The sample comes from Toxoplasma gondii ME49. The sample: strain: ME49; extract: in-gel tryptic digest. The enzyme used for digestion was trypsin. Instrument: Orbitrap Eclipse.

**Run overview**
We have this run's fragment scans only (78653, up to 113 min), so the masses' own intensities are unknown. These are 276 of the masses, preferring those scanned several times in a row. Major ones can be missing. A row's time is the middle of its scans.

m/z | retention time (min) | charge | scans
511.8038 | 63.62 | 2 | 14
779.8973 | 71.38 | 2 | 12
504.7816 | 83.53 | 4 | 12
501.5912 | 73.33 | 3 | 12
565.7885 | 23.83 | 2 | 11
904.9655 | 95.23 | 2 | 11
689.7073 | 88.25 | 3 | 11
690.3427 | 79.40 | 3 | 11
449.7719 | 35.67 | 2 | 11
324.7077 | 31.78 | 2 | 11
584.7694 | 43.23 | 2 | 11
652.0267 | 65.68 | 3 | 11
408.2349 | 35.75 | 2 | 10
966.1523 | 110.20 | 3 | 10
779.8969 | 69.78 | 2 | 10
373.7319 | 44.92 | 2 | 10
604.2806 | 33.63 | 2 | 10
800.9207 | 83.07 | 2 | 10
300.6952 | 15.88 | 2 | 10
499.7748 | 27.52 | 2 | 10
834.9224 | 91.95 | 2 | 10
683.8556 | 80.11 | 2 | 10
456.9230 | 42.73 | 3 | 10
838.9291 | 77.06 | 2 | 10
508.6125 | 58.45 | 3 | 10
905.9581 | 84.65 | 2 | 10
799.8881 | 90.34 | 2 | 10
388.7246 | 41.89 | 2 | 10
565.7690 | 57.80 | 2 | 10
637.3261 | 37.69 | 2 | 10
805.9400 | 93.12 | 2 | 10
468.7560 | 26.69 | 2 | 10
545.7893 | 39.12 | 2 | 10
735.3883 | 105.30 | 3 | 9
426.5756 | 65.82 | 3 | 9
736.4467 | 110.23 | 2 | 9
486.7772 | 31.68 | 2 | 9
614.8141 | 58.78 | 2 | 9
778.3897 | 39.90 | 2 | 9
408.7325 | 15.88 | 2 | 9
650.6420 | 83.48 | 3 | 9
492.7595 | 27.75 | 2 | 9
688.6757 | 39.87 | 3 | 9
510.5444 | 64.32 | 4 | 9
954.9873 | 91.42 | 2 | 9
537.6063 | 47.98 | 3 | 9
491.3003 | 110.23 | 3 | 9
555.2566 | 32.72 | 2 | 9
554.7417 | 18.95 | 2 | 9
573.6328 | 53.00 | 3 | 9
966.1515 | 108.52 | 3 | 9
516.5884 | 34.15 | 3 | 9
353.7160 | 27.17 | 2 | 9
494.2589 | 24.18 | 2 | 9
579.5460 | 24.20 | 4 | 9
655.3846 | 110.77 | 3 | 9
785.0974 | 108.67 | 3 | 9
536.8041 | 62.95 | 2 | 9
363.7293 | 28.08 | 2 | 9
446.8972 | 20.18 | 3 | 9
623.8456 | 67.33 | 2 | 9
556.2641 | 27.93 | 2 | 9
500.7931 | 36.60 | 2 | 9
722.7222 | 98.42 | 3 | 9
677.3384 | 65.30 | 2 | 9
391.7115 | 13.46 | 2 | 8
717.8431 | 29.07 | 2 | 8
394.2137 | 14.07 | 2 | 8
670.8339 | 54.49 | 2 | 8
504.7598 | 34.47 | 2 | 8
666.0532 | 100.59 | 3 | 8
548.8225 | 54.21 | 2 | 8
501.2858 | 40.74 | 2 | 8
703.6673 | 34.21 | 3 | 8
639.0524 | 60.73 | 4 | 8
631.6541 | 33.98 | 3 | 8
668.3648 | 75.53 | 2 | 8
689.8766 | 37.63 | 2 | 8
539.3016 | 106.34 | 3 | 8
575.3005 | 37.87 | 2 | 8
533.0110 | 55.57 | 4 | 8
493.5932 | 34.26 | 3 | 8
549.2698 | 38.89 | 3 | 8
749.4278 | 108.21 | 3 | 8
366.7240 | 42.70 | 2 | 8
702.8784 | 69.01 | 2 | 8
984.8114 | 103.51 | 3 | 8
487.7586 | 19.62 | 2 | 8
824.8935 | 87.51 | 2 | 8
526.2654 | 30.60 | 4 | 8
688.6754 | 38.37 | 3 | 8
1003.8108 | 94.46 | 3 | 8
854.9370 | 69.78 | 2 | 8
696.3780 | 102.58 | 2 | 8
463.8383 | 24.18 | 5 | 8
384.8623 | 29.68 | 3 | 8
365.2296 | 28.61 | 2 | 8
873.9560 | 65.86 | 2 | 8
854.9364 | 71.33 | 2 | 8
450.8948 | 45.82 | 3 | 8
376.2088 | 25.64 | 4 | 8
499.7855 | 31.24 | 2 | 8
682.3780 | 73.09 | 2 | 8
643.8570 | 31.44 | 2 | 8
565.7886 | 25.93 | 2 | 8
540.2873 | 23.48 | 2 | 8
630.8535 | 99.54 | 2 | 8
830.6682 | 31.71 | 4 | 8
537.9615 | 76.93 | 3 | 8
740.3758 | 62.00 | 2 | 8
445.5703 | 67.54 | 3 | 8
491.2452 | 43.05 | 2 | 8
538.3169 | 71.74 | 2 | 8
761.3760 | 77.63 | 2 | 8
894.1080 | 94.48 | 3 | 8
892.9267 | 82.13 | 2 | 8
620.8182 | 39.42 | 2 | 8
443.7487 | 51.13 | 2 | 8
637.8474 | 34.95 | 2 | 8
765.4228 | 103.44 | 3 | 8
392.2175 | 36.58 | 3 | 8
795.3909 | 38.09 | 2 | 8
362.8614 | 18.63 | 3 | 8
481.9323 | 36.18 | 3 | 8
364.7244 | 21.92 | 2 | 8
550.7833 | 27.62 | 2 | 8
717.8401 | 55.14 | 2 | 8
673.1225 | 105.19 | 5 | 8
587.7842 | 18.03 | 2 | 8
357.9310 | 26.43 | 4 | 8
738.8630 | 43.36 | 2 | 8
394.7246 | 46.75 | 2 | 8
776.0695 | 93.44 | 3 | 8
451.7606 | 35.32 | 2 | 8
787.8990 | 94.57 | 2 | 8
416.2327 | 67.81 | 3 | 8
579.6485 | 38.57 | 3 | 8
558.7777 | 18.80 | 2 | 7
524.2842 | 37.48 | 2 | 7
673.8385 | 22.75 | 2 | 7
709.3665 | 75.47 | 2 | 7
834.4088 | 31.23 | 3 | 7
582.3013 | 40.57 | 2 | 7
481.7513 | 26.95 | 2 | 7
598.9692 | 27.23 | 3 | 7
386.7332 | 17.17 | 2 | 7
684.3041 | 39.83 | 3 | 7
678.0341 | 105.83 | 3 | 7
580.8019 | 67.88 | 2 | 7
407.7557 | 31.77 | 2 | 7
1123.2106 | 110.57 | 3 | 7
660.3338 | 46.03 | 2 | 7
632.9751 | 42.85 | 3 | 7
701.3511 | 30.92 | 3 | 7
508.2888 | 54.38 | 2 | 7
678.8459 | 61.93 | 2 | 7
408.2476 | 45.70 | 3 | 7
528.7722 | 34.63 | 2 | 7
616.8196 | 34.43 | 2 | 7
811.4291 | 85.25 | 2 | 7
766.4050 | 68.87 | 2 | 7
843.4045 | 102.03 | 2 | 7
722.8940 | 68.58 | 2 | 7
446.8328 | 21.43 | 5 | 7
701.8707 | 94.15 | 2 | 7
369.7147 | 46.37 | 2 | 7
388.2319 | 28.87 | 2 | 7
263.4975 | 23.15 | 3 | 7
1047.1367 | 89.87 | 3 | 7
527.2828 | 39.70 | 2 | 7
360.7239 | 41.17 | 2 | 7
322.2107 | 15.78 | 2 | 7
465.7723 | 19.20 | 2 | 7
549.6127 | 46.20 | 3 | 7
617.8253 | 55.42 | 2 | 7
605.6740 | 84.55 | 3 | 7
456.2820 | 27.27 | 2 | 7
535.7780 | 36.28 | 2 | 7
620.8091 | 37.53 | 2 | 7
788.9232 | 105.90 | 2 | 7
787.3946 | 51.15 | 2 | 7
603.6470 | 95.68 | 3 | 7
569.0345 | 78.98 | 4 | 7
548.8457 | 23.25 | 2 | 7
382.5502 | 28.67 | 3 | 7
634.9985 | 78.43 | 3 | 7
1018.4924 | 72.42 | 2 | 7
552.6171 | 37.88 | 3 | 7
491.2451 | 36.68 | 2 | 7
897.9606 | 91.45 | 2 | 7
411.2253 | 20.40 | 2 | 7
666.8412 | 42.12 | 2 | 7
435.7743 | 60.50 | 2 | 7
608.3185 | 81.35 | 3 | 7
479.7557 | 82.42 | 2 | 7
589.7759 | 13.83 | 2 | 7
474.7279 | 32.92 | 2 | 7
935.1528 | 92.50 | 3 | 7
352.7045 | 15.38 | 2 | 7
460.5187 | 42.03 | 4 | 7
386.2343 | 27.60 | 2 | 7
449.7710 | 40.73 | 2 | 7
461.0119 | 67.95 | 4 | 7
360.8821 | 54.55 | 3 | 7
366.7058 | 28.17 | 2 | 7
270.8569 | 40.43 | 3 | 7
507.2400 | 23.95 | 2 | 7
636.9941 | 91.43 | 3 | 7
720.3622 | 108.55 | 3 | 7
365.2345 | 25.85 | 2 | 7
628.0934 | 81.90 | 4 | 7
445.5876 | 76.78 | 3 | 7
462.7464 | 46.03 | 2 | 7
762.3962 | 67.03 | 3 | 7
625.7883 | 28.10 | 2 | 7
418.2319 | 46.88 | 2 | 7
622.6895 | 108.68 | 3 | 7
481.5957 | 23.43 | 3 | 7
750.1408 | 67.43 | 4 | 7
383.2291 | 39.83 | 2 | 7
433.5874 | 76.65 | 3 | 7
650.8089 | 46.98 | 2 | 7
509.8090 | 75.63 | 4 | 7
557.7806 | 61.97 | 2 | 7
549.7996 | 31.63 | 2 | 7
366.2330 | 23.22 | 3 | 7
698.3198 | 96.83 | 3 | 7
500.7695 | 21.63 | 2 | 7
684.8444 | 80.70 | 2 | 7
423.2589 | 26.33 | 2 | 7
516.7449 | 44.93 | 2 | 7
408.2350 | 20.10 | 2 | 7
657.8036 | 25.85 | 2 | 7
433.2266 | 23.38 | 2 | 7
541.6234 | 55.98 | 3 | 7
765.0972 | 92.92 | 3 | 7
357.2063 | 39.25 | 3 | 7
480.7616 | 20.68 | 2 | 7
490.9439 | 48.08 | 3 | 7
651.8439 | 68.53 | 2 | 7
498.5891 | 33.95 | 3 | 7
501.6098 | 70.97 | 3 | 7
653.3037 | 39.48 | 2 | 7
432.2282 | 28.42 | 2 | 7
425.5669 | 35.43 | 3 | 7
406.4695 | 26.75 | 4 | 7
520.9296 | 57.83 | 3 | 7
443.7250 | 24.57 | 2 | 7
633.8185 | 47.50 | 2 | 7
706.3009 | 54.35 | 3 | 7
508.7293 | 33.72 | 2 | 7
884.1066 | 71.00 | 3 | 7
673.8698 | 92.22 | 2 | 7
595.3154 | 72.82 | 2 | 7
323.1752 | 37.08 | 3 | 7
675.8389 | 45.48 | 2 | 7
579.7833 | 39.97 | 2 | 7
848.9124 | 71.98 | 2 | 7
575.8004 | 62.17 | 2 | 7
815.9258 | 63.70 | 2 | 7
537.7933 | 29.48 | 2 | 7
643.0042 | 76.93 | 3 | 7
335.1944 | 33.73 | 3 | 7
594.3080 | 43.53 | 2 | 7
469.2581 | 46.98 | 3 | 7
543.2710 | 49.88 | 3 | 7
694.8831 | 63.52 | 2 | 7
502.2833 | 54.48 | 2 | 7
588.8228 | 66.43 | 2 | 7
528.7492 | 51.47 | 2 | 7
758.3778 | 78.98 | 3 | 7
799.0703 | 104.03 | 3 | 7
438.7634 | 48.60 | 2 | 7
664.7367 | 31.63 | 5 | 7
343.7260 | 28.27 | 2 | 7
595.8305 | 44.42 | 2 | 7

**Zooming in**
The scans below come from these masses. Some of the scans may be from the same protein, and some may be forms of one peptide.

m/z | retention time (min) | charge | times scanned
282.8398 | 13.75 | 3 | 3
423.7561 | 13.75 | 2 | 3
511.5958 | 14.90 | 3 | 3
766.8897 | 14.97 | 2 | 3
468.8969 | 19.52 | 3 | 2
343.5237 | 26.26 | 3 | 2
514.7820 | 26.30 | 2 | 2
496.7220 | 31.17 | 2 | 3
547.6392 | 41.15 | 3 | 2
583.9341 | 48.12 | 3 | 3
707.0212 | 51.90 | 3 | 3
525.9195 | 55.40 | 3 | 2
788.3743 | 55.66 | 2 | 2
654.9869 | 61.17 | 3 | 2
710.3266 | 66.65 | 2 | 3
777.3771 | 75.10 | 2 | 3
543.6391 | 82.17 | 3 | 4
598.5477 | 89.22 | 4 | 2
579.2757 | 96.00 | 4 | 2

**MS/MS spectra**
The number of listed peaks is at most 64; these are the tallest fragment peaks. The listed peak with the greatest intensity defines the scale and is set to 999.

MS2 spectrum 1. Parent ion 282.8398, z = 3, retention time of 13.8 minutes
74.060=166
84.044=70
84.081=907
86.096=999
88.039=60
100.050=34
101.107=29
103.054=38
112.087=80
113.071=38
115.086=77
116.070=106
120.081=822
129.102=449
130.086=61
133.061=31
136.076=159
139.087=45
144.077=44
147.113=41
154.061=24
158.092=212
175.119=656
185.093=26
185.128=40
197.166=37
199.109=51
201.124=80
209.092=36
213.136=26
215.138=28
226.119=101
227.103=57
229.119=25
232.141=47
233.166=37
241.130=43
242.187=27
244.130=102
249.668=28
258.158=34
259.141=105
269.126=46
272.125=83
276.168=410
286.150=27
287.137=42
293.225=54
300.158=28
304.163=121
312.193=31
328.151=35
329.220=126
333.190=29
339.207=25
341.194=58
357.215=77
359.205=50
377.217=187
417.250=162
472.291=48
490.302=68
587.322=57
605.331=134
Sequences that fit:
* LKDLTTR	0.95
From: Heat shock protein 90, putative (TGME49_244560, A0A125YHZ8)
What each peak is: {"175.119": "y1", "276.168": "y2", "377.217": "y3", "490.302": "y4", "605.331": "y5", "242.187": "b2", "357.215": "b3", "158.092": "y1-NH3", "258.158": "y2-H2O", "259.141": "y2-NH3", "359.205": "y3-H2O", "472.291": "y4-H2O", "587.322": "y5-H2O", "339.207": "b3-H2O", "329.220": "a3", "201.124": "DL-CO internal", "215.138": "LT internal", "229.119": "DL internal", "244.130": "KD internal", "74.060": "immonium T", "84.081": "immonium K-NH3", "86.096": "immonium L/I", "88.039": "immonium D", "101.107": "immonium K", "112.087": "immonium R-NH3"}

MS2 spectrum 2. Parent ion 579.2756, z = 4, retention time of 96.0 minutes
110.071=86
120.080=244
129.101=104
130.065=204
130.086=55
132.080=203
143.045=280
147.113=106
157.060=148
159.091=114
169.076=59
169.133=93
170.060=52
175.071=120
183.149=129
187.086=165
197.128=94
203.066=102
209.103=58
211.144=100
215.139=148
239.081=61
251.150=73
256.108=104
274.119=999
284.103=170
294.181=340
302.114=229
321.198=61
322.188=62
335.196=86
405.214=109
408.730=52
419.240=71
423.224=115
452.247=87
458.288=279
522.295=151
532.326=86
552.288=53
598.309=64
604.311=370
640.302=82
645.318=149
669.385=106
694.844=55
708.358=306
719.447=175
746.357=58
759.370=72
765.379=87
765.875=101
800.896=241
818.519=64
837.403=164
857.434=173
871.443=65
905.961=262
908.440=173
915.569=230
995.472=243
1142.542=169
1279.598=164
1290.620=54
Sequences that fit:
* DWSDPLAHIHFSAEGEVEFK	0.99
From: Heat shock protein 90, putative (TGME49_244560, A0A125YHZ8)
What each peak is: {"147.113": "y1", "294.181": "y2", "423.224": "y3", "522.295": "y4", "708.358": "y6", "837.403": "y7", "908.440": "y8", "995.472": "y9", "1142.542": "y10", "1279.598": "y11", "640.302": "y11²⁺", "765.379": "y13²⁺", "800.896": "y14²⁺", "857.434": "y15²⁺", "905.961": "y16²⁺", "604.311": "y16³⁺", "302.114": "b2", "129.101": "y1-H2O", "130.086": "y1-NH3", "405.214": "y3-H2O", "284.103": "b2-H2O", "274.119": "a2", "175.071": "SD-CO internal", "183.149": "PL-CO internal", "203.066": "SD internal", "209.103": "AH internal", "211.144": "PL internal", "251.150": "HI internal", "322.188": "LAH internal", "419.240": "PLAH internal", "532.326": "PLAHI internal", "669.385": "PLAHIH internal", "110.071": "immonium H", "120.080": "immonium F", "159.091": "immonium W", "765.875": "y13²⁺ 13C"}

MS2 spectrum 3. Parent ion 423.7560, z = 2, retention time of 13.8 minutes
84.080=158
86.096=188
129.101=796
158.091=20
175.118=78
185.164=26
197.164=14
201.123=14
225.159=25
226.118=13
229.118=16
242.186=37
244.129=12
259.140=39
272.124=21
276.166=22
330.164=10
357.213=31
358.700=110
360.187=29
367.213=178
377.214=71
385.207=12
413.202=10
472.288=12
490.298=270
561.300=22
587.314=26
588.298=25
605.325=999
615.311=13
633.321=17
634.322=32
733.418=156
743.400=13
Same neutral mass as scan 1, in a different charge state and at about the same time. The peaks in common include that scan's b2, b3, y1, y2, y3, y4 and y5.
Sequences that fit:
* LKDLTTR	0.99
From: Heat shock protein 90, putative (TGME49_244560, A0A125YHZ8)
What each peak is: {"175.118": "y1", "276.166": "y2", "377.214": "y3", "490.298": "y4", "605.325": "y5", "733.418": "y6", "367.213": "y6²⁺", "242.186": "b2", "357.213": "b3", "158.091": "y1-NH3", "259.140": "y2-NH3", "360.187": "y3-NH3", "472.288": "y4-H2O", "587.314": "y5-H2O", "588.298": "y5-NH3", "358.700": "y6-NH3²⁺", "225.159": "b2-NH3", "201.123": "DL-CO internal", "229.118": "DL internal", "244.129": "KD internal", "330.164": "DLT internal", "84.080": "immonium K-NH3", "86.096": "immonium L/I"}

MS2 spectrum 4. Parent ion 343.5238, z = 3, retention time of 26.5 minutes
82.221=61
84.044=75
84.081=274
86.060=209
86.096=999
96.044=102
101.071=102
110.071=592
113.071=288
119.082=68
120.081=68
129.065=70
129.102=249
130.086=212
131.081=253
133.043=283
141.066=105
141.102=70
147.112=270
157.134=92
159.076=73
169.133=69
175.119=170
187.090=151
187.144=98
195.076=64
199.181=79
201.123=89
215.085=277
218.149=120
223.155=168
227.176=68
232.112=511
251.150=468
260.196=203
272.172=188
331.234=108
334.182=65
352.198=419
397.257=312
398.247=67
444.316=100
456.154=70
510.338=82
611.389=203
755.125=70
Sequences that fit:
* GTC(cam)VTLHLK	0.99
From: Heat shock protein 90, putative (TGME49_244560, A0A125YHZ8)
What each peak is: {"147.112": "y1", "260.196": "y2", "397.257": "y3", "510.338": "y4", "611.389": "y5", "159.076": "b2", "129.102": "y1-H2O", "130.086": "y1-NH3", "141.066": "b2-H2O", "131.081": "a2", "352.198": "TLH internal", "84.081": "immonium K-NH3", "86.096": "immonium L/I", "110.071": "immonium H", "133.043": "immonium C(cam)"}

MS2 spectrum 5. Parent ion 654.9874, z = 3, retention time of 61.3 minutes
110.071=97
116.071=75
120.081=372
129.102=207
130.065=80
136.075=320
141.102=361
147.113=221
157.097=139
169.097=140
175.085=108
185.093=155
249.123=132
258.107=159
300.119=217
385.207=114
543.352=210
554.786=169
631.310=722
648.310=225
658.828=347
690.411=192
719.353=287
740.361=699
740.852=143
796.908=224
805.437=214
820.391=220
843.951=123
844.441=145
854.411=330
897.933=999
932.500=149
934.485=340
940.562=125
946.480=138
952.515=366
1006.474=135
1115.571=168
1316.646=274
Sequences that fit:
* APSDIYSNYFDKQTSVK	0.99
From: Heat shock protein 90, putative (TGME49_244560, A0A125YHZ8)
What each peak is: {"147.113": "y1", "690.411": "y6", "805.437": "y7", "952.515": "y8", "1115.571": "y9", "1316.646": "y11", "658.828": "y11²⁺", "740.361": "y12²⁺", "796.908": "y13²⁺", "854.411": "y14²⁺", "897.933": "y15²⁺", "631.310": "y16³⁺", "169.097": "b2", "129.102": "y1-H2O", "934.485": "y8-H2O", "141.102": "a2", "157.097": "PS-CO internal", "185.093": "PS internal", "300.119": "PSD internal", "120.081": "immonium F", "136.075": "immonium Y"}

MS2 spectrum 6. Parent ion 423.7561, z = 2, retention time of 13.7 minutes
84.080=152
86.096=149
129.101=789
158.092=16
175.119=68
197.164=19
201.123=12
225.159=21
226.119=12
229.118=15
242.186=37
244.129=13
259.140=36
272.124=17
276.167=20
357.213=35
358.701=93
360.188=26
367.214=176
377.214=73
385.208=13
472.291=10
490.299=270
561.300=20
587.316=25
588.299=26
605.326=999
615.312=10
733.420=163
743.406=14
Same neutral mass as scan 1, in a different charge state and at about the same time. The peaks in common include that scan's b2, b3, y1, y2, y3, y4 and y5.
Sequences that fit:
* LKDLTTR	0.99
From: Heat shock protein 90, putative (TGME49_244560, A0A125YHZ8)
What each peak is: {"175.119": "y1", "276.167": "y2", "377.214": "y3", "490.299": "y4", "605.326": "y5", "733.420": "y6", "367.214": "y6²⁺", "242.186": "b2", "357.213": "b3", "158.092": "y1-NH3", "259.140": "y2-NH3", "360.188": "y3-NH3", "472.291": "y4-H2O", "587.316": "y5-H2O", "588.299": "y5-NH3", "358.701": "y6-NH3²⁺", "225.159": "b2-NH3", "201.123": "DL-CO internal", "229.118": "DL internal", "244.129": "KD internal", "84.080": "immonium K-NH3", "86.096": "immonium L/I"}

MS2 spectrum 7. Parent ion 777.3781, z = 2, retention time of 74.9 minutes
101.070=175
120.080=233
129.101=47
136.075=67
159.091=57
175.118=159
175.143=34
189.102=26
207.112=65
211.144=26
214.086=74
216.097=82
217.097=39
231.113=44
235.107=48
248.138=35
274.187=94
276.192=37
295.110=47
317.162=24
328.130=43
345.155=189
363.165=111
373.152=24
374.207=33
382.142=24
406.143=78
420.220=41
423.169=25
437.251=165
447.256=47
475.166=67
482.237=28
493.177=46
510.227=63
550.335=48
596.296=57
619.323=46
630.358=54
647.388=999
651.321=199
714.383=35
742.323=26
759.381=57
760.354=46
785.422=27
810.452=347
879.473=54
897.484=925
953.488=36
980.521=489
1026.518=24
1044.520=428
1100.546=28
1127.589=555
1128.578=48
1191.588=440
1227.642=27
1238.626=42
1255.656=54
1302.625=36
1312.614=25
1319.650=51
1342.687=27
Sequences that fit:
* FSQFM(ox)SYPIYVR	0.99
From: Heat shock protein 90, putative (TGME49_244560, A0A125YHZ8)
What each peak is: {"175.118": "y1", "274.187": "y2", "437.251": "y3", "550.335": "y4", "647.388": "y5", "810.452": "y6", "897.484": "y7", "1044.520": "y8", "1191.588": "y9", "596.296": "y9²⁺", "1319.650": "y10", "235.107": "b2", "363.165": "b3", "420.220": "y3-NH3", "630.358": "y5-NH3", "879.473": "y7-H2O", "980.521": "y8-CH4SO", "1127.589": "y9-CH4SO", "1302.625": "y10-NH3", "651.321": "y10-H2O²⁺", "1342.687": "y11-CH4SO", "217.097": "b2-H2O", "345.155": "b3-H2O", "207.112": "a2", "211.144": "PI internal", "216.097": "SQ internal", "295.110": "FM(ox) internal", "374.207": "YPI internal", "382.142": "FM(ox)S internal", "423.169": "QFM(ox) internal", "101.070": "immonium Q", "120.080": "immonium F", "136.075": "immonium Y"}

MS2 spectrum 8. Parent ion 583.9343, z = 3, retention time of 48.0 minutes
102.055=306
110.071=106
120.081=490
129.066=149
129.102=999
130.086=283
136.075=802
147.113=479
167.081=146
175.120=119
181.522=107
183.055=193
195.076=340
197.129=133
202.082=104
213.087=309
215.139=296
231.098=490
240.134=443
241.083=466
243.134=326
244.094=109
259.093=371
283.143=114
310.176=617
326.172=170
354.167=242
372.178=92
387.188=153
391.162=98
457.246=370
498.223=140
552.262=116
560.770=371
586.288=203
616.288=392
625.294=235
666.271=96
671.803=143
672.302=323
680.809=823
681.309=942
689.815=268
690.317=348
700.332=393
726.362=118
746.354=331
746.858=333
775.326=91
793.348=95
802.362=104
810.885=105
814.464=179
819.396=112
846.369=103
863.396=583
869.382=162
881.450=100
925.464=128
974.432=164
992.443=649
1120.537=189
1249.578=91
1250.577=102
Sequences that fit:
* EEIEEKEYNEFYK	0.99
From: Heat shock protein 90, putative (TGME49_244560, A0A125YHZ8)
What each peak is: {"147.113": "y1", "310.176": "y2", "457.246": "y3", "586.288": "y4", "700.332": "y5", "863.396": "y6", "992.443": "y7", "1120.537": "y8", "560.770": "y8²⁺", "1249.578": "y9", "625.294": "y9²⁺", "689.815": "y10²⁺", "746.354": "y11²⁺", "810.885": "y12²⁺", "259.093": "b2", "372.178": "b3", "129.102": "y1-H2O", "130.086": "y1-NH3", "846.369": "y6-NH3", "974.432": "y7-H2O", "552.262": "y8-NH3²⁺", "616.288": "y9-H2O²⁺", "680.809": "y10-H2O²⁺", "681.309": "y10-NH3²⁺", "802.362": "y12-NH3²⁺", "241.083": "b2-H2O", "354.167": "b3-H2O", "869.382": "b7-H2O", "793.348": "b12-H2O²⁺", "102.055": "a1", "231.098": "a2", "215.139": "EI-CO internal", "243.134": "EI internal", "244.094": "NE internal", "387.188": "EEK internal", "391.162": "NEF internal", "120.081": "immonium F", "136.075": "immonium Y", "690.317": "y10²⁺ 13C", "746.858": "y11²⁺ 13C", "1250.577": "y9 13C"}

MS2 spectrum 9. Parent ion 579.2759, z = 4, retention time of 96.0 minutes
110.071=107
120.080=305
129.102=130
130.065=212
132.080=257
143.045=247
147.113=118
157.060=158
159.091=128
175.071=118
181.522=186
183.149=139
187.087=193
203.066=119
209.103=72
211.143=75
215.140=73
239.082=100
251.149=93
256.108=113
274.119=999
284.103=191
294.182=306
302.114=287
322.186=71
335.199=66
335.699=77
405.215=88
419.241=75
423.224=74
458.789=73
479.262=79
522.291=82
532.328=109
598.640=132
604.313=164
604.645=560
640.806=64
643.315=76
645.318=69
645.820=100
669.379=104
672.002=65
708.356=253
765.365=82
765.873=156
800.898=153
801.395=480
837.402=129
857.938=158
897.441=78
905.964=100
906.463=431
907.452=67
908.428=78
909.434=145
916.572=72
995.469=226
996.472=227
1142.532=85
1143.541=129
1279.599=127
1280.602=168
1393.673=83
Same precursor as scan 2 and at about the same time. Recurring here: that scan's y8, y9, y10, y11, y13²⁺, y14²⁺, y16²⁺ and y16³⁺.
Sequences that fit:
* DWSDPLAHIHFSAEGEVEFK	0.99
From: Heat shock protein 90, putative (TGME49_244560, A0A125YHZ8)
What each peak is: {"147.113": "y1", "294.182": "y2", "423.224": "y3", "522.291": "y4", "708.356": "y6", "837.402": "y7", "908.428": "y8", "995.469": "y9", "1142.532": "y10", "1279.599": "y11", "765.365": "y13²⁺", "800.898": "y14²⁺", "905.964": "y16²⁺", "604.313": "y16³⁺", "302.114": "b2", "129.102": "y1-H2O", "405.215": "y3-H2O", "897.441": "y16-NH3²⁺", "284.103": "b2-H2O", "274.119": "a2", "175.071": "SD-CO internal", "183.149": "PL-CO internal", "203.066": "SD internal", "209.103": "AH internal", "211.143": "PL internal", "251.149": "HI internal", "322.186": "LAH internal", "419.241": "PLAH internal", "532.328": "PLAHI internal", "110.071": "immonium H", "120.080": "immonium F", "159.091": "immonium W", "996.472": "y9 13C", "1280.602": "y11 13C"}

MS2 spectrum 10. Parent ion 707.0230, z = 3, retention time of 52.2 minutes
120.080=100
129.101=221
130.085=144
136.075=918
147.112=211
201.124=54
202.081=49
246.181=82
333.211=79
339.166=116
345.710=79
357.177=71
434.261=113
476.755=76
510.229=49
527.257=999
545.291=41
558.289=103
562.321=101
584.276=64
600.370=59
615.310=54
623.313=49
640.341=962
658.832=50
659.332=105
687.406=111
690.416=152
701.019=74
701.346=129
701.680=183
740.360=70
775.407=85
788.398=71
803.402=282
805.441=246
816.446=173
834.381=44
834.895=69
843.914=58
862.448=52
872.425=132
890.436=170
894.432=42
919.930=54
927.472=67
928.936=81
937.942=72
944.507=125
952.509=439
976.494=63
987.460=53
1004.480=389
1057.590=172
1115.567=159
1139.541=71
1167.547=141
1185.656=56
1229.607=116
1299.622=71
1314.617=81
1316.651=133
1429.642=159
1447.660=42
Relative to scan 5, the neutral mass is about 156.11 Da heavier. The peaks in common include scan 5's y1, y6, y7, y8, y9, y11, y11²⁺ and y12²⁺.
Sequences that fit:
* RAPSDIYSNYFDKQTSVK	0.99
From: Heat shock protein 90, putative (TGME49_244560, A0A125YHZ8)
What each peak is: {"147.112": "y1", "246.181": "y2", "333.211": "y3", "434.261": "y4", "562.321": "y5", "690.416": "y6", "345.710": "y6²⁺", "805.441": "y7", "952.509": "y8", "476.755": "y8²⁺", "1115.567": "y9", "558.289": "y9²⁺", "1229.607": "y10", "615.310": "y10²⁺", "1316.651": "y11", "658.832": "y11²⁺", "740.360": "y12²⁺", "527.257": "b5", "640.341": "b6", "803.402": "b7", "890.436": "b8", "1004.480": "b9", "1167.547": "b10", "584.276": "b10²⁺", "1314.617": "b11", "1429.642": "b12", "129.101": "y1-H2O", "130.085": "y1-NH3", "545.291": "y5-NH3", "1299.622": "y11-NH3", "788.398": "y13-NH3²⁺", "937.942": "y16-NH3²⁺", "510.229": "b5-NH3", "623.313": "b6-NH3", "872.425": "b8-H2O", "987.460": "b9-NH3", "834.895": "b14-NH3²⁺", "928.936": "b16-NH3²⁺", "775.407": "a7", "862.448": "a8", "1139.541": "a10", "701.019": "p-H2O³⁺", "701.346": "p-NH3³⁺", "202.081": "SN internal", "120.080": "immonium F", "136.075": "immonium Y", "701.680": "p-NH3³⁺ 13C"}

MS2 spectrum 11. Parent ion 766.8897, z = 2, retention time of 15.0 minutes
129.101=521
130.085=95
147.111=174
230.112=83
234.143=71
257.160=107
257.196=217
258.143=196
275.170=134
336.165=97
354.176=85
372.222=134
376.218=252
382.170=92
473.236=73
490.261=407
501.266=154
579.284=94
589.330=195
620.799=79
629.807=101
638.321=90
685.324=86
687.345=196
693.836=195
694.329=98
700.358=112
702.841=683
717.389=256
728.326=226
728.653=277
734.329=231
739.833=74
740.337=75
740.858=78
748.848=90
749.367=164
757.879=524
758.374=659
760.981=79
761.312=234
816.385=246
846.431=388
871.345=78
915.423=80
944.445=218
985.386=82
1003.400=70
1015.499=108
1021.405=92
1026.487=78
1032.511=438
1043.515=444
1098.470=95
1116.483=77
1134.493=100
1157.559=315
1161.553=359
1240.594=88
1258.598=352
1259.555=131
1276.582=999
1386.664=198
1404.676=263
Sequences that fit:
* KKDEWEQVNTQK	0.99
From: Heat shock protein 90, putative (TGME49_244560, A0A125YHZ8)
What each peak is: {"147.111": "y1", "275.170": "y2", "376.218": "y3", "490.261": "y4", "589.330": "y5", "717.389": "y6", "846.431": "y7", "1032.511": "y8", "1161.553": "y9", "1276.582": "y10", "1404.676": "y11", "702.841": "y11²⁺", "257.196": "b2", "372.222": "b3", "501.266": "b4", "687.345": "b5", "816.385": "b6", "944.445": "b7", "1043.515": "b8", "1157.559": "b9", "579.284": "b9²⁺", "1258.598": "b10", "629.807": "b10²⁺", "1386.664": "b11", "693.836": "b11²⁺", "129.101": "y1-H2O", "130.085": "y1-NH3", "257.160": "y2-H2O", "258.143": "y2-NH3", "473.236": "y4-NH3", "700.358": "y6-NH3", "1259.555": "y10-NH3", "694.329": "y11-NH3²⁺", "1026.487": "b8-NH3", "1240.594": "b10-H2O", "620.799": "b10-H2O²⁺", "685.324": "b11-NH3²⁺", "757.879": "p-H2O²⁺", "758.374": "p-NH3²⁺", "230.112": "TQ internal"}

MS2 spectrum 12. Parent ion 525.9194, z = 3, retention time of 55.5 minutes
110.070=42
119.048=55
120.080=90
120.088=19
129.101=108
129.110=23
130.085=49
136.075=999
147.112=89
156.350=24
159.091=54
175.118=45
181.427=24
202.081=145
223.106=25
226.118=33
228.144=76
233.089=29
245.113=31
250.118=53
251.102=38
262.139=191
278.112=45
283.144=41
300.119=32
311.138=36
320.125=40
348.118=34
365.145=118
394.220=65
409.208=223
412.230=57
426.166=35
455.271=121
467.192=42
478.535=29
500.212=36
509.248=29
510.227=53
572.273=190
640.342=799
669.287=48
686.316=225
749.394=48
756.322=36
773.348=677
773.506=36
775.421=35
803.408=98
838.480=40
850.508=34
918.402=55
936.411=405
Compared with scan 10, this peptide measures about 543.31 Da lighter. Shared peaks include scan 10's b6, b7 and y1. Moved by the same mass: scan 10's y7 to 262.139 (y2 here), y8 to 409.208 (y3 here), y11 to 773.348 (y6 here).
Sequences that fit:
* RAPSDIYSNYFDK	0.99
From: Heat shock protein 90, putative (TGME49_244560, A0A125YHZ8)
What each peak is: {"147.112": "y1", "262.139": "y2", "409.208": "y3", "572.273": "y4", "686.316": "y5", "773.348": "y6", "936.411": "y7", "228.144": "b2", "412.230": "b4", "640.342": "b6", "803.408": "b7", "129.101": "y1-H2O", "130.085": "y1-NH3", "245.113": "y2-NH3", "669.287": "y5-NH3", "756.322": "y6-NH3", "918.402": "y7-H2O", "394.220": "b4-H2O", "509.248": "b5-H2O", "510.227": "b5-NH3", "202.081": "SN internal", "250.118": "NY-CO internal", "251.102": "YS internal", "278.112": "NY internal", "283.144": "YF-CO internal", "300.119": "PSD internal", "311.138": "YF internal", "365.145": "YSN internal", "426.166": "YFD internal", "120.080": "immonium F", "136.075": "immonium Y"}

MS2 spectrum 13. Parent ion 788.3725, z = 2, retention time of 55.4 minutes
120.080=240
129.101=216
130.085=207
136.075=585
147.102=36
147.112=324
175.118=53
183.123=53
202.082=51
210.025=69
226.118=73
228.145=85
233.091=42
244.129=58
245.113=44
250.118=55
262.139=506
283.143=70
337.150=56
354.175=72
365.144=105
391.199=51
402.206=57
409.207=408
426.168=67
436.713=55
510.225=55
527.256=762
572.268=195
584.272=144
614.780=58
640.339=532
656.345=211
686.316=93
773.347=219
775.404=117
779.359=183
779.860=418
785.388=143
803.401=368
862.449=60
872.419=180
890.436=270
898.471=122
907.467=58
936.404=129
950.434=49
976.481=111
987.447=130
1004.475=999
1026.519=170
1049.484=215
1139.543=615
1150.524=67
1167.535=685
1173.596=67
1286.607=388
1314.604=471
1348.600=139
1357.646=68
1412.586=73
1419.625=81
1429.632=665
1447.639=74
The same neutral mass as scan 12, in a different charge state and at about the same time. Shared peaks include that scan's b7, y1, y2, y3, y4, y5, y6 and y7.
Sequences that fit:
* RAPSDIYSNYFDK	0.99
From: Heat shock protein 90, putative (TGME49_244560, A0A125YHZ8)
What each peak is: {"147.112": "y1", "262.139": "y2", "409.207": "y3", "572.268": "y4", "686.316": "y5", "773.347": "y6", "936.404": "y7", "1049.484": "y8", "1348.600": "y11", "1419.625": "y12", "228.145": "b2", "527.256": "b5", "640.339": "b6", "803.401": "b7", "402.206": "b7²⁺", "890.436": "b8", "1004.475": "b9", "1167.535": "b10", "584.272": "b10²⁺", "1314.604": "b11", "1429.632": "b12", "129.101": "y1-H2O", "130.085": "y1-NH3", "244.129": "y2-H2O", "245.113": "y2-NH3", "391.199": "y3-H2O", "510.225": "b5-NH3", "785.388": "b7-H2O", "872.419": "b8-H2O", "436.713": "b8-H2O²⁺", "987.447": "b9-NH3", "1150.524": "b10-NH3", "775.404": "a7", "976.481": "a9", "1139.543": "a10", "1286.607": "a11", "779.359": "p-H2O²⁺", "779.860": "p-NH3²⁺", "202.082": "SN internal", "365.144": "YSN internal", "120.080": "immonium F", "136.075": "immonium Y"}

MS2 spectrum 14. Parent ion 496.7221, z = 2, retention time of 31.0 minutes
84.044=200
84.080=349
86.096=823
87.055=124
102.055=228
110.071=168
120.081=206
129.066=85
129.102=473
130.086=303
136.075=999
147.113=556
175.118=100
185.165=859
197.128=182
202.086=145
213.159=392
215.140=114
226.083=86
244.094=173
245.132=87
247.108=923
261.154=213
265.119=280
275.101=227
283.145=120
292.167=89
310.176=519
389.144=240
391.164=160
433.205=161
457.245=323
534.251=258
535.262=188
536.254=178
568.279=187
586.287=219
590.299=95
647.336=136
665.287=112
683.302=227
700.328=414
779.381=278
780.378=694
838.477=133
Against scan 8, this peptide measures about 757.35 Da lighter. Recurring here: scan 8's y1, y2, y3, y4 and y5.
Sequences that fit:
* EYNEFYK	0.99
From: Heat shock protein 90, putative (TGME49_244560, A0A125YHZ8)
What each peak is: {"147.113": "y1", "310.176": "y2", "457.245": "y3", "586.287": "y4", "700.328": "y5", "129.102": "y1-H2O", "130.086": "y1-NH3", "292.167": "y2-H2O", "568.279": "y4-H2O", "683.302": "y5-NH3", "275.101": "b2-H2O", "389.144": "b3-H2O", "102.055": "a1", "265.119": "a2", "84.044": "immonium E-H2O", "84.080": "immonium K-NH3", "87.055": "immonium N", "120.081": "immonium F", "136.075": "immonium Y"}

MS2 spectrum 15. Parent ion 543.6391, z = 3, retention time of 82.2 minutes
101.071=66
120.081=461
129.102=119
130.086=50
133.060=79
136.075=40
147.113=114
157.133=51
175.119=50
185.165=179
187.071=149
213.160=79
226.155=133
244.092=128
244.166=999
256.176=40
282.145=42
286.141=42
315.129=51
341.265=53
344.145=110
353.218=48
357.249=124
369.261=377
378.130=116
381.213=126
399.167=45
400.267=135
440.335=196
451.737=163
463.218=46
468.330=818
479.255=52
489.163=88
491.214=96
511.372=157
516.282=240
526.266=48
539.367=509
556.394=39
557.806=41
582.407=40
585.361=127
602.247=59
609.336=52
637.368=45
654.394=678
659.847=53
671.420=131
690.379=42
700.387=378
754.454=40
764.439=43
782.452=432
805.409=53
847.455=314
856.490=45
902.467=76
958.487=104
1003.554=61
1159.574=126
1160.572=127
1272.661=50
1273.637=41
Sequences that fit:
* RVLVADQFDDLLPK	0.99
From: Heat shock protein 90, putative (TGME49_244560, A0A125YHZ8)
What each peak is: {"147.113": "y1", "244.166": "y2", "357.249": "y3", "585.361": "y5", "700.387": "y6", "847.455": "y7", "256.176": "b2", "369.261": "b3", "468.330": "b4", "539.367": "b5", "654.394": "b6", "782.452": "b7", "1159.574": "b10", "1272.661": "b11", "129.102": "y1-H2O", "130.086": "y1-NH3", "958.487": "y8-NH3", "479.255": "y8-H2O²⁺", "120.081": "b2-NH3²⁺", "226.155": "b4-NH3²⁺", "637.368": "b6-NH3", "764.439": "b7-H2O", "341.265": "a3", "440.335": "a4", "511.372": "a5", "754.454": "a7", "185.165": "VL-CO internal", "187.071": "AD internal", "213.160": "VL internal", "244.092": "DQ internal", "286.141": "VAD internal", "315.129": "ADQ internal", "344.145": "DDL internal", "378.130": "FDD internal", "491.214": "FDDL internal", "101.071": "immonium Q", "1160.572": "b10 13C"}

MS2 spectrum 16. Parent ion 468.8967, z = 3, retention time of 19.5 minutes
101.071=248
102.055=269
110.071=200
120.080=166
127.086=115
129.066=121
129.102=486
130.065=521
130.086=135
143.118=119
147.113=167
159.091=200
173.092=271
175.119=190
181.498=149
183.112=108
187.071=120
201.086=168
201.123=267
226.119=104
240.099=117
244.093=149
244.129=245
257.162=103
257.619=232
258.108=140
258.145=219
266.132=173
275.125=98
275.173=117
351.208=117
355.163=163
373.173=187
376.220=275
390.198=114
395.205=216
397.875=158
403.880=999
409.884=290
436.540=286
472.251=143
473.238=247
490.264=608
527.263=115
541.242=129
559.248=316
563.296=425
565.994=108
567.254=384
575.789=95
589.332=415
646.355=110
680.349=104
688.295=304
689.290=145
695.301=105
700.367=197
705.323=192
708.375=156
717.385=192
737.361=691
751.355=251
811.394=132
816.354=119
Relative to scan 11, the neutral mass is about 128.10 Da lighter. Shared peaks include that scan's y1, y2, y3, y4, y5 and y6. Shifted by that mass: that scan's b3 to 244.129 (b2 here), b4 to 373.173 (b3 here), b5 to 559.248 (b4 here), b6 to 688.295 (b5 here), b7 to 816.354 (b6 here).
Sequences that fit:
* KDEWEQVNTQK	0.99
From: Heat shock protein 90, putative (TGME49_244560, A0A125YHZ8)
What each peak is: {"147.113": "y1", "275.173": "y2", "376.220": "y3", "490.264": "y4", "589.332": "y5", "717.385": "y6", "244.129": "b2", "373.173": "b3", "559.248": "b4", "688.295": "b5", "816.354": "b6", "129.102": "y1-H2O", "130.086": "y1-NH3", "257.162": "y2-H2O", "258.145": "y2-NH3", "472.251": "y4-H2O", "473.238": "y4-NH3", "700.367": "y6-NH3", "226.119": "b2-H2O", "355.163": "b3-H2O", "541.242": "b4-H2O", "101.071": "immonium Q", "102.055": "immonium E", "159.091": "immonium W"}

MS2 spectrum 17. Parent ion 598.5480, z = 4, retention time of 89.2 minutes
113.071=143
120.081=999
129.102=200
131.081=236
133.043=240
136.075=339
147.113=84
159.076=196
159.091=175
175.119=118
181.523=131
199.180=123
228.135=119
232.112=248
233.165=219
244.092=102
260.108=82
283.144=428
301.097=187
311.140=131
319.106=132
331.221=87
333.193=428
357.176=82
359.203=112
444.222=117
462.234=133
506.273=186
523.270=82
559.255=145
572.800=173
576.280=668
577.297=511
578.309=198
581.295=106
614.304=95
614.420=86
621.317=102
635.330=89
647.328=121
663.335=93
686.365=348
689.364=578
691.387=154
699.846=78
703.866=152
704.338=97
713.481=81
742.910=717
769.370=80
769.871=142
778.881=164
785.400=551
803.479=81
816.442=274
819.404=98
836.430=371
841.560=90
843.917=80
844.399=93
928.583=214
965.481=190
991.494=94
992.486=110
Sequences that fit:
* GTC(cam)VTLHLKEDATEFLNEWK	0.99
From: Heat shock protein 90, putative (TGME49_244560, A0A125YHZ8)
What each peak is: {"147.113": "y1", "333.193": "y2", "462.234": "y3", "576.280": "y4", "689.364": "y5", "836.430": "y6", "965.481": "y7", "159.076": "b2", "319.106": "b3", "769.370": "b7", "663.335": "b12²⁺", "129.102": "y1-H2O", "444.222": "y3-H2O", "559.255": "y4-NH3", "819.404": "y6-NH3", "301.097": "b3-H2O", "614.304": "b6-H2O", "769.871": "b14-NH3²⁺", "131.081": "a2", "357.176": "LNE internal", "120.081": "immonium F", "133.043": "immonium C(cam)", "159.091": "immonium W"}

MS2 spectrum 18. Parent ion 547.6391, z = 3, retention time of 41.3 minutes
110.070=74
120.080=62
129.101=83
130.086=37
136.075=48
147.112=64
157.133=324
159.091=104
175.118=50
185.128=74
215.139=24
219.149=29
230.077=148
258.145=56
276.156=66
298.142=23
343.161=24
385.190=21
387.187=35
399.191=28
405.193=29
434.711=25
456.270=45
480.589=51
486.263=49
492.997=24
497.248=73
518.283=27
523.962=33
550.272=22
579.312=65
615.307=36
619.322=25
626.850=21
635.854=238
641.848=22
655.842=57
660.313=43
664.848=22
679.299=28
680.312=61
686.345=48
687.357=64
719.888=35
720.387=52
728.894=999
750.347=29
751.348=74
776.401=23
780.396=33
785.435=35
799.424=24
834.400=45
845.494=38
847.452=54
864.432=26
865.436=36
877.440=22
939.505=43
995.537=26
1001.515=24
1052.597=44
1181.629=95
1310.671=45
Sequences that fit:
* AIWLRPKEEIEEK	0.99
From: Heat shock protein 90, putative (TGME49_244560, A0A125YHZ8)
What each peak is: {"147.112": "y1", "276.156": "y2", "518.283": "y4", "1001.515": "y8", "579.312": "y9²⁺", "635.854": "y10²⁺", "728.894": "y11²⁺", "486.263": "y11³⁺", "785.435": "y12²⁺", "523.962": "y12³⁺", "185.128": "b2", "129.101": "y1-H2O", "130.086": "y1-NH3", "258.145": "y2-H2O", "387.187": "y3-H2O", "626.850": "y10-H2O²⁺", "719.888": "y11-H2O²⁺", "720.387": "y11-NH3²⁺", "157.133": "a2", "456.270": "WLR internal", "159.091": "immonium W"}

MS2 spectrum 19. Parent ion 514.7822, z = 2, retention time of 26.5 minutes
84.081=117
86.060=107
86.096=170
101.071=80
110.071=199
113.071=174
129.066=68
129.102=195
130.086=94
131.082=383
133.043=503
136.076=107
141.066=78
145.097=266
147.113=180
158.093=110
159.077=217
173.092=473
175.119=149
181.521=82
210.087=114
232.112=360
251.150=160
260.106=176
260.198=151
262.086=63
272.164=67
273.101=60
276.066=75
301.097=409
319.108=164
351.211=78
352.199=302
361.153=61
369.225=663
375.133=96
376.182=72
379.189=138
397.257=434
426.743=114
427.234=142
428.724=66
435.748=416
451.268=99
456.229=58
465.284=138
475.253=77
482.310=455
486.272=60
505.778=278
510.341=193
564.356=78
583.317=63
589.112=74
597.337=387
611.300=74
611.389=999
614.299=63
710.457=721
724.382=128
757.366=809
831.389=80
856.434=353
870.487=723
Same neutral mass as scan 4, in a different charge state and at about the same time. Shared peaks include that scan's b2, y1, y2, y3, y4 and y5.
Sequences that fit:
* GTC(cam)VTLHLK	0.99
From: Heat shock protein 90, putative (TGME49_244560, A0A125YHZ8)
What each peak is: {"147.113": "y1", "260.198": "y2", "397.257": "y3", "510.341": "y4", "611.389": "y5", "710.457": "y6", "870.487": "y7", "435.748": "y7²⁺", "486.272": "y8²⁺", "159.077": "b2", "319.108": "b3", "129.102": "y1-H2O", "130.086": "y1-NH3", "426.743": "y7-H2O²⁺", "427.234": "y7-NH3²⁺", "141.066": "b2-H2O", "301.097": "b3-H2O", "614.299": "b6-H2O", "376.182": "b7-H2O²⁺", "131.082": "a2", "505.778": "p-H2O²⁺", "232.112": "C(cam)V-CO internal", "251.150": "LH internal", "260.106": "C(cam)V internal", "262.086": "TC(cam) internal", "352.199": "TLH internal", "361.153": "TC(cam)V internal", "451.268": "VTLH internal", "465.284": "TLHL internal", "84.081": "immonium K-NH3", "86.096": "immonium L/I", "110.071": "immonium H", "133.043": "immonium C(cam)"}

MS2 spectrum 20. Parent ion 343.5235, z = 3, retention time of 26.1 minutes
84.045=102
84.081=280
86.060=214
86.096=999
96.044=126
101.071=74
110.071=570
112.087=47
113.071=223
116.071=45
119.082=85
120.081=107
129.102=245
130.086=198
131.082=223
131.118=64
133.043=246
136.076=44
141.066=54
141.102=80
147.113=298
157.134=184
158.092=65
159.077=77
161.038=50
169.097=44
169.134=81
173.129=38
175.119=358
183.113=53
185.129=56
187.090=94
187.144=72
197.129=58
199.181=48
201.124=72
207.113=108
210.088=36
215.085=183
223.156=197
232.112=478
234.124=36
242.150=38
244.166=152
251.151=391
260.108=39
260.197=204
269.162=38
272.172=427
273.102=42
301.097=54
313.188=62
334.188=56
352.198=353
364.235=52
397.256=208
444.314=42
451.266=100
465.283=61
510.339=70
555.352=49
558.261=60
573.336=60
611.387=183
Same precursor as scan 4 and at about the same time. Recurring here: that scan's b2, y1, y2, y3, y4 and y5.
Sequences that fit:
* GTC(cam)VTLHLK	0.99
From: Heat shock protein 90, putative (TGME49_244560, A0A125YHZ8)
What each peak is: {"147.113": "y1", "260.197": "y2", "397.256": "y3", "510.339": "y4", "611.387": "y5", "159.077": "b2", "129.102": "y1-H2O", "130.086": "y1-NH3", "141.066": "b2-H2O", "301.097": "b3-H2O", "131.082": "a2", "334.188": "TLH-H2O internal", "352.198": "TLH internal", "364.235": "LHL internal", "451.266": "VTLH internal", "465.283": "TLHL internal", "84.081": "immonium K-NH3", "86.096": "immonium L/I", "110.071": "immonium H", "133.043": "immonium C(cam)"}

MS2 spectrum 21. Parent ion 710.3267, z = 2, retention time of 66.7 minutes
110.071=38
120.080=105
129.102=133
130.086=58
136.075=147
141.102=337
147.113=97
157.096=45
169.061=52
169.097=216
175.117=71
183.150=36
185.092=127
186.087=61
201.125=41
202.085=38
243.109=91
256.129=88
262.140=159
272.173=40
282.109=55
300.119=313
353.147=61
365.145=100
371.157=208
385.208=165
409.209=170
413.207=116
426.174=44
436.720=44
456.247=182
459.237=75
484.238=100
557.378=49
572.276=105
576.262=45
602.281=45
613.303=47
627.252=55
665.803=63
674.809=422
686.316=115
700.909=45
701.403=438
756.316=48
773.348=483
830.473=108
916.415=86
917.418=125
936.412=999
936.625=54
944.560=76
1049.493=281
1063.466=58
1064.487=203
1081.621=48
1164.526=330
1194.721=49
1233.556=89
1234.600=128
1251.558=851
Against scan 13, this peptide measures about 156.09 Da lighter. Recurring here: scan 13's y1, y2, y3, y4, y5, y6, y7 and y8. Moved by the same mass: scan 13's b5 to 371.157 (b4 here), b6 to 484.238 (b5 here).
Sequences that fit:
* APSDIYSNYFDK	0.99
From: Heat shock protein 90, putative (TGME49_244560, A0A125YHZ8)
What each peak is: {"147.113": "y1", "262.140": "y2", "409.209": "y3", "572.276": "y4", "686.316": "y5", "773.348": "y6", "936.412": "y7", "1049.493": "y8", "1164.526": "y9", "1251.558": "y10", "674.809": "y11²⁺", "169.097": "b2", "256.129": "b3", "371.157": "b4", "484.238": "b5", "129.102": "y1-H2O", "130.086": "y1-NH3", "756.316": "y6-NH3", "1233.556": "y10-H2O", "665.803": "y11-H2O²⁺", "353.147": "b4-H2O", "141.102": "a2", "456.247": "a5", "157.096": "PS-CO internal", "185.092": "PS internal", "202.085": "SN internal", "282.109": "PSD-H2O internal", "300.119": "PSD internal", "365.145": "YSN internal", "413.207": "PSDI internal", "120.080": "immonium F", "136.075": "immonium Y"}

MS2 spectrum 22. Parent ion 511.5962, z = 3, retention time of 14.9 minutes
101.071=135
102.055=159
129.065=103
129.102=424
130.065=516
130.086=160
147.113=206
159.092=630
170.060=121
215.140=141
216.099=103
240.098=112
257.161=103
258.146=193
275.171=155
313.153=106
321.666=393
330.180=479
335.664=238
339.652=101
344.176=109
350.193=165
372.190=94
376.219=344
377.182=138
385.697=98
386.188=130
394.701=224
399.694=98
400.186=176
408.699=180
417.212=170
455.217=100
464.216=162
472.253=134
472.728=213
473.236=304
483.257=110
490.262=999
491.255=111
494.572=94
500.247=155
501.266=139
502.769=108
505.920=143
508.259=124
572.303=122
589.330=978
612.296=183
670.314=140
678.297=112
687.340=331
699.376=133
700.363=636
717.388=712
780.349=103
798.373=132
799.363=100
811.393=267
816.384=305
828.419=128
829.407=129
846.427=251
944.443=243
The same neutral mass as scan 11, in a different charge state and at about the same time. The peaks in common include scan 11's b7, y1, y2, y3, y4, y5, y6 and y7.
Sequences that fit:
* KKDEWEQVNTQK	0.99
From: Heat shock protein 90, putative (TGME49_244560, A0A125YHZ8)
What each peak is: {"147.113": "y1", "275.171": "y2", "376.219": "y3", "490.262": "y4", "589.330": "y5", "717.388": "y6", "846.427": "y7", "129.102": "b2²⁺", "501.266": "b4", "687.340": "b5", "344.176": "b5²⁺", "816.384": "b6", "408.699": "b6²⁺", "944.443": "b7", "472.728": "b7²⁺", "130.086": "y1-NH3", "257.161": "y2-H2O", "258.146": "y2-NH3", "472.253": "y4-H2O", "473.236": "y4-NH3", "572.303": "y5-NH3", "699.376": "y6-H2O", "700.363": "y6-NH3", "350.193": "y6-H2O²⁺", "828.419": "y7-H2O", "829.407": "y7-NH3", "483.257": "b4-H2O", "670.314": "b5-NH3", "335.664": "b5-NH3²⁺", "798.373": "b6-H2O", "799.363": "b6-NH3", "399.694": "b6-H2O²⁺", "400.186": "b6-NH3²⁺", "464.216": "b7-NH3²⁺", "505.920": "p-NH3³⁺", "216.099": "NT internal", "101.071": "immonium Q", "102.055": "immonium E", "159.092": "immonium W"}

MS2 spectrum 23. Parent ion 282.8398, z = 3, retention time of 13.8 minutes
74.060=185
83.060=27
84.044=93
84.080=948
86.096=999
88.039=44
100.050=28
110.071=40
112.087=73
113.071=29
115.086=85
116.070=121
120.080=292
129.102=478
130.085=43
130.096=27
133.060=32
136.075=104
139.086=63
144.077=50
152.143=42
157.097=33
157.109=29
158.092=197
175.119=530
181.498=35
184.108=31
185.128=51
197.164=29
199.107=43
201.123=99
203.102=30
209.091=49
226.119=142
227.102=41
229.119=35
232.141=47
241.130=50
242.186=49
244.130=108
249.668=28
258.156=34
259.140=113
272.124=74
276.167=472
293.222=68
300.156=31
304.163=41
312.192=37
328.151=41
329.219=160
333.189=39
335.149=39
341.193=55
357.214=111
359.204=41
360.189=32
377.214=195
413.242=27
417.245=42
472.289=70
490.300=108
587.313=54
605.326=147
Same precursor as scan 1 and at about the same time. Shared peaks include scan 1's b2, b3, y1, y2, y3, y4 and y5.
Sequences that fit:
* LKDLTTR	0.95
From: Heat shock protein 90, putative (TGME49_244560, A0A125YHZ8)
What each peak is: {"175.119": "y1", "276.167": "y2", "377.214": "y3", "490.300": "y4", "605.326": "y5", "242.186": "b2", "357.214": "b3", "157.109": "y1-H2O", "158.092": "y1-NH3", "258.156": "y2-H2O", "259.140": "y2-NH3", "359.204": "y3-H2O", "360.189": "y3-NH3", "472.289": "y4-H2O", "587.313": "y5-H2O", "329.219": "a3", "201.123": "DL-CO internal", "203.102": "TT internal", "229.119": "DL internal", "244.130": "KD internal", "74.060": "immonium T", "84.080": "immonium K-NH3", "86.096": "immonium L/I", "88.039": "immonium D", "112.087": "immonium R-NH3"}

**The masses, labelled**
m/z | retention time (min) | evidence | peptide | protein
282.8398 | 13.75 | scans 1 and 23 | LKDLTTR | Heat shock protein 90, putative (A0A125YHZ8)
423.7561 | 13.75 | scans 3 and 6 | LKDLTTR | Heat shock protein 90, putative (A0A125YHZ8)
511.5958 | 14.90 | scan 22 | KKDEWEQVNTQK | Heat shock protein 90, putative (A0A125YHZ8)
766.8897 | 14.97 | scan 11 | KKDEWEQVNTQK | Heat shock protein 90, putative (A0A125YHZ8)
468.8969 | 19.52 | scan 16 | KDEWEQVNTQK | Heat shock protein 90, putative (A0A125YHZ8)
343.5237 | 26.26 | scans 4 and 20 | GTC(cam)VTLHLK | Heat shock protein 90, putative (A0A125YHZ8)
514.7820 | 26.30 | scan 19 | GTC(cam)VTLHLK | Heat shock protein 90, putative (A0A125YHZ8)
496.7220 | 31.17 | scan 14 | EYNEFYK | Heat shock protein 90, putative (A0A125YHZ8)
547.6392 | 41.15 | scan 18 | AIWLRPKEEIEEK | Heat shock protein 90, putative (A0A125YHZ8)
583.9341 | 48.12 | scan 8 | EEIEEKEYNEFYK | Heat shock protein 90, putative (A0A125YHZ8)
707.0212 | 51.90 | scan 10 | RAPSDIYSNYFDKQTSVK | Heat shock protein 90, putative (A0A125YHZ8)
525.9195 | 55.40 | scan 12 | RAPSDIYSNYFDK | Heat shock protein 90, putative (A0A125YHZ8)
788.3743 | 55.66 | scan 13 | RAPSDIYSNYFDK | Heat shock protein 90, putative (A0A125YHZ8)
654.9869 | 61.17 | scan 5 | APSDIYSNYFDKQTSVK | Heat shock protein 90, putative (A0A125YHZ8)
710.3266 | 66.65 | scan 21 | APSDIYSNYFDK | Heat shock protein 90, putative (A0A125YHZ8)
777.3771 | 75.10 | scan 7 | FSQFM(ox)SYPIYVR | Heat shock protein 90, putative (A0A125YHZ8)
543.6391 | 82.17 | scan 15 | RVLVADQFDDLLPK | Heat shock protein 90, putative (A0A125YHZ8)
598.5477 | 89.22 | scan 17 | GTC(cam)VTLHLKEDATEFLNEWK | Heat shock protein 90, putative (A0A125YHZ8)
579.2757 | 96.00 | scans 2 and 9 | DWSDPLAHIHFSAEGEVEFK | Heat shock protein 90, putative (A0A125YHZ8)

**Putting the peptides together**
- Scans 1, 2, 3, 4, 5, 6, 7, 8, 9, 10, 11, 12, 13, 14, 15, 16, 17, 18, 19, 20, 21, 22 and 23: 15 peptides of Heat shock protein 90, putative (TGME49_244560, A0A125YHZ8). These scans cover residues 252-290, 346-377, 382-401, 409-426 and 431-444 of its 847 residues.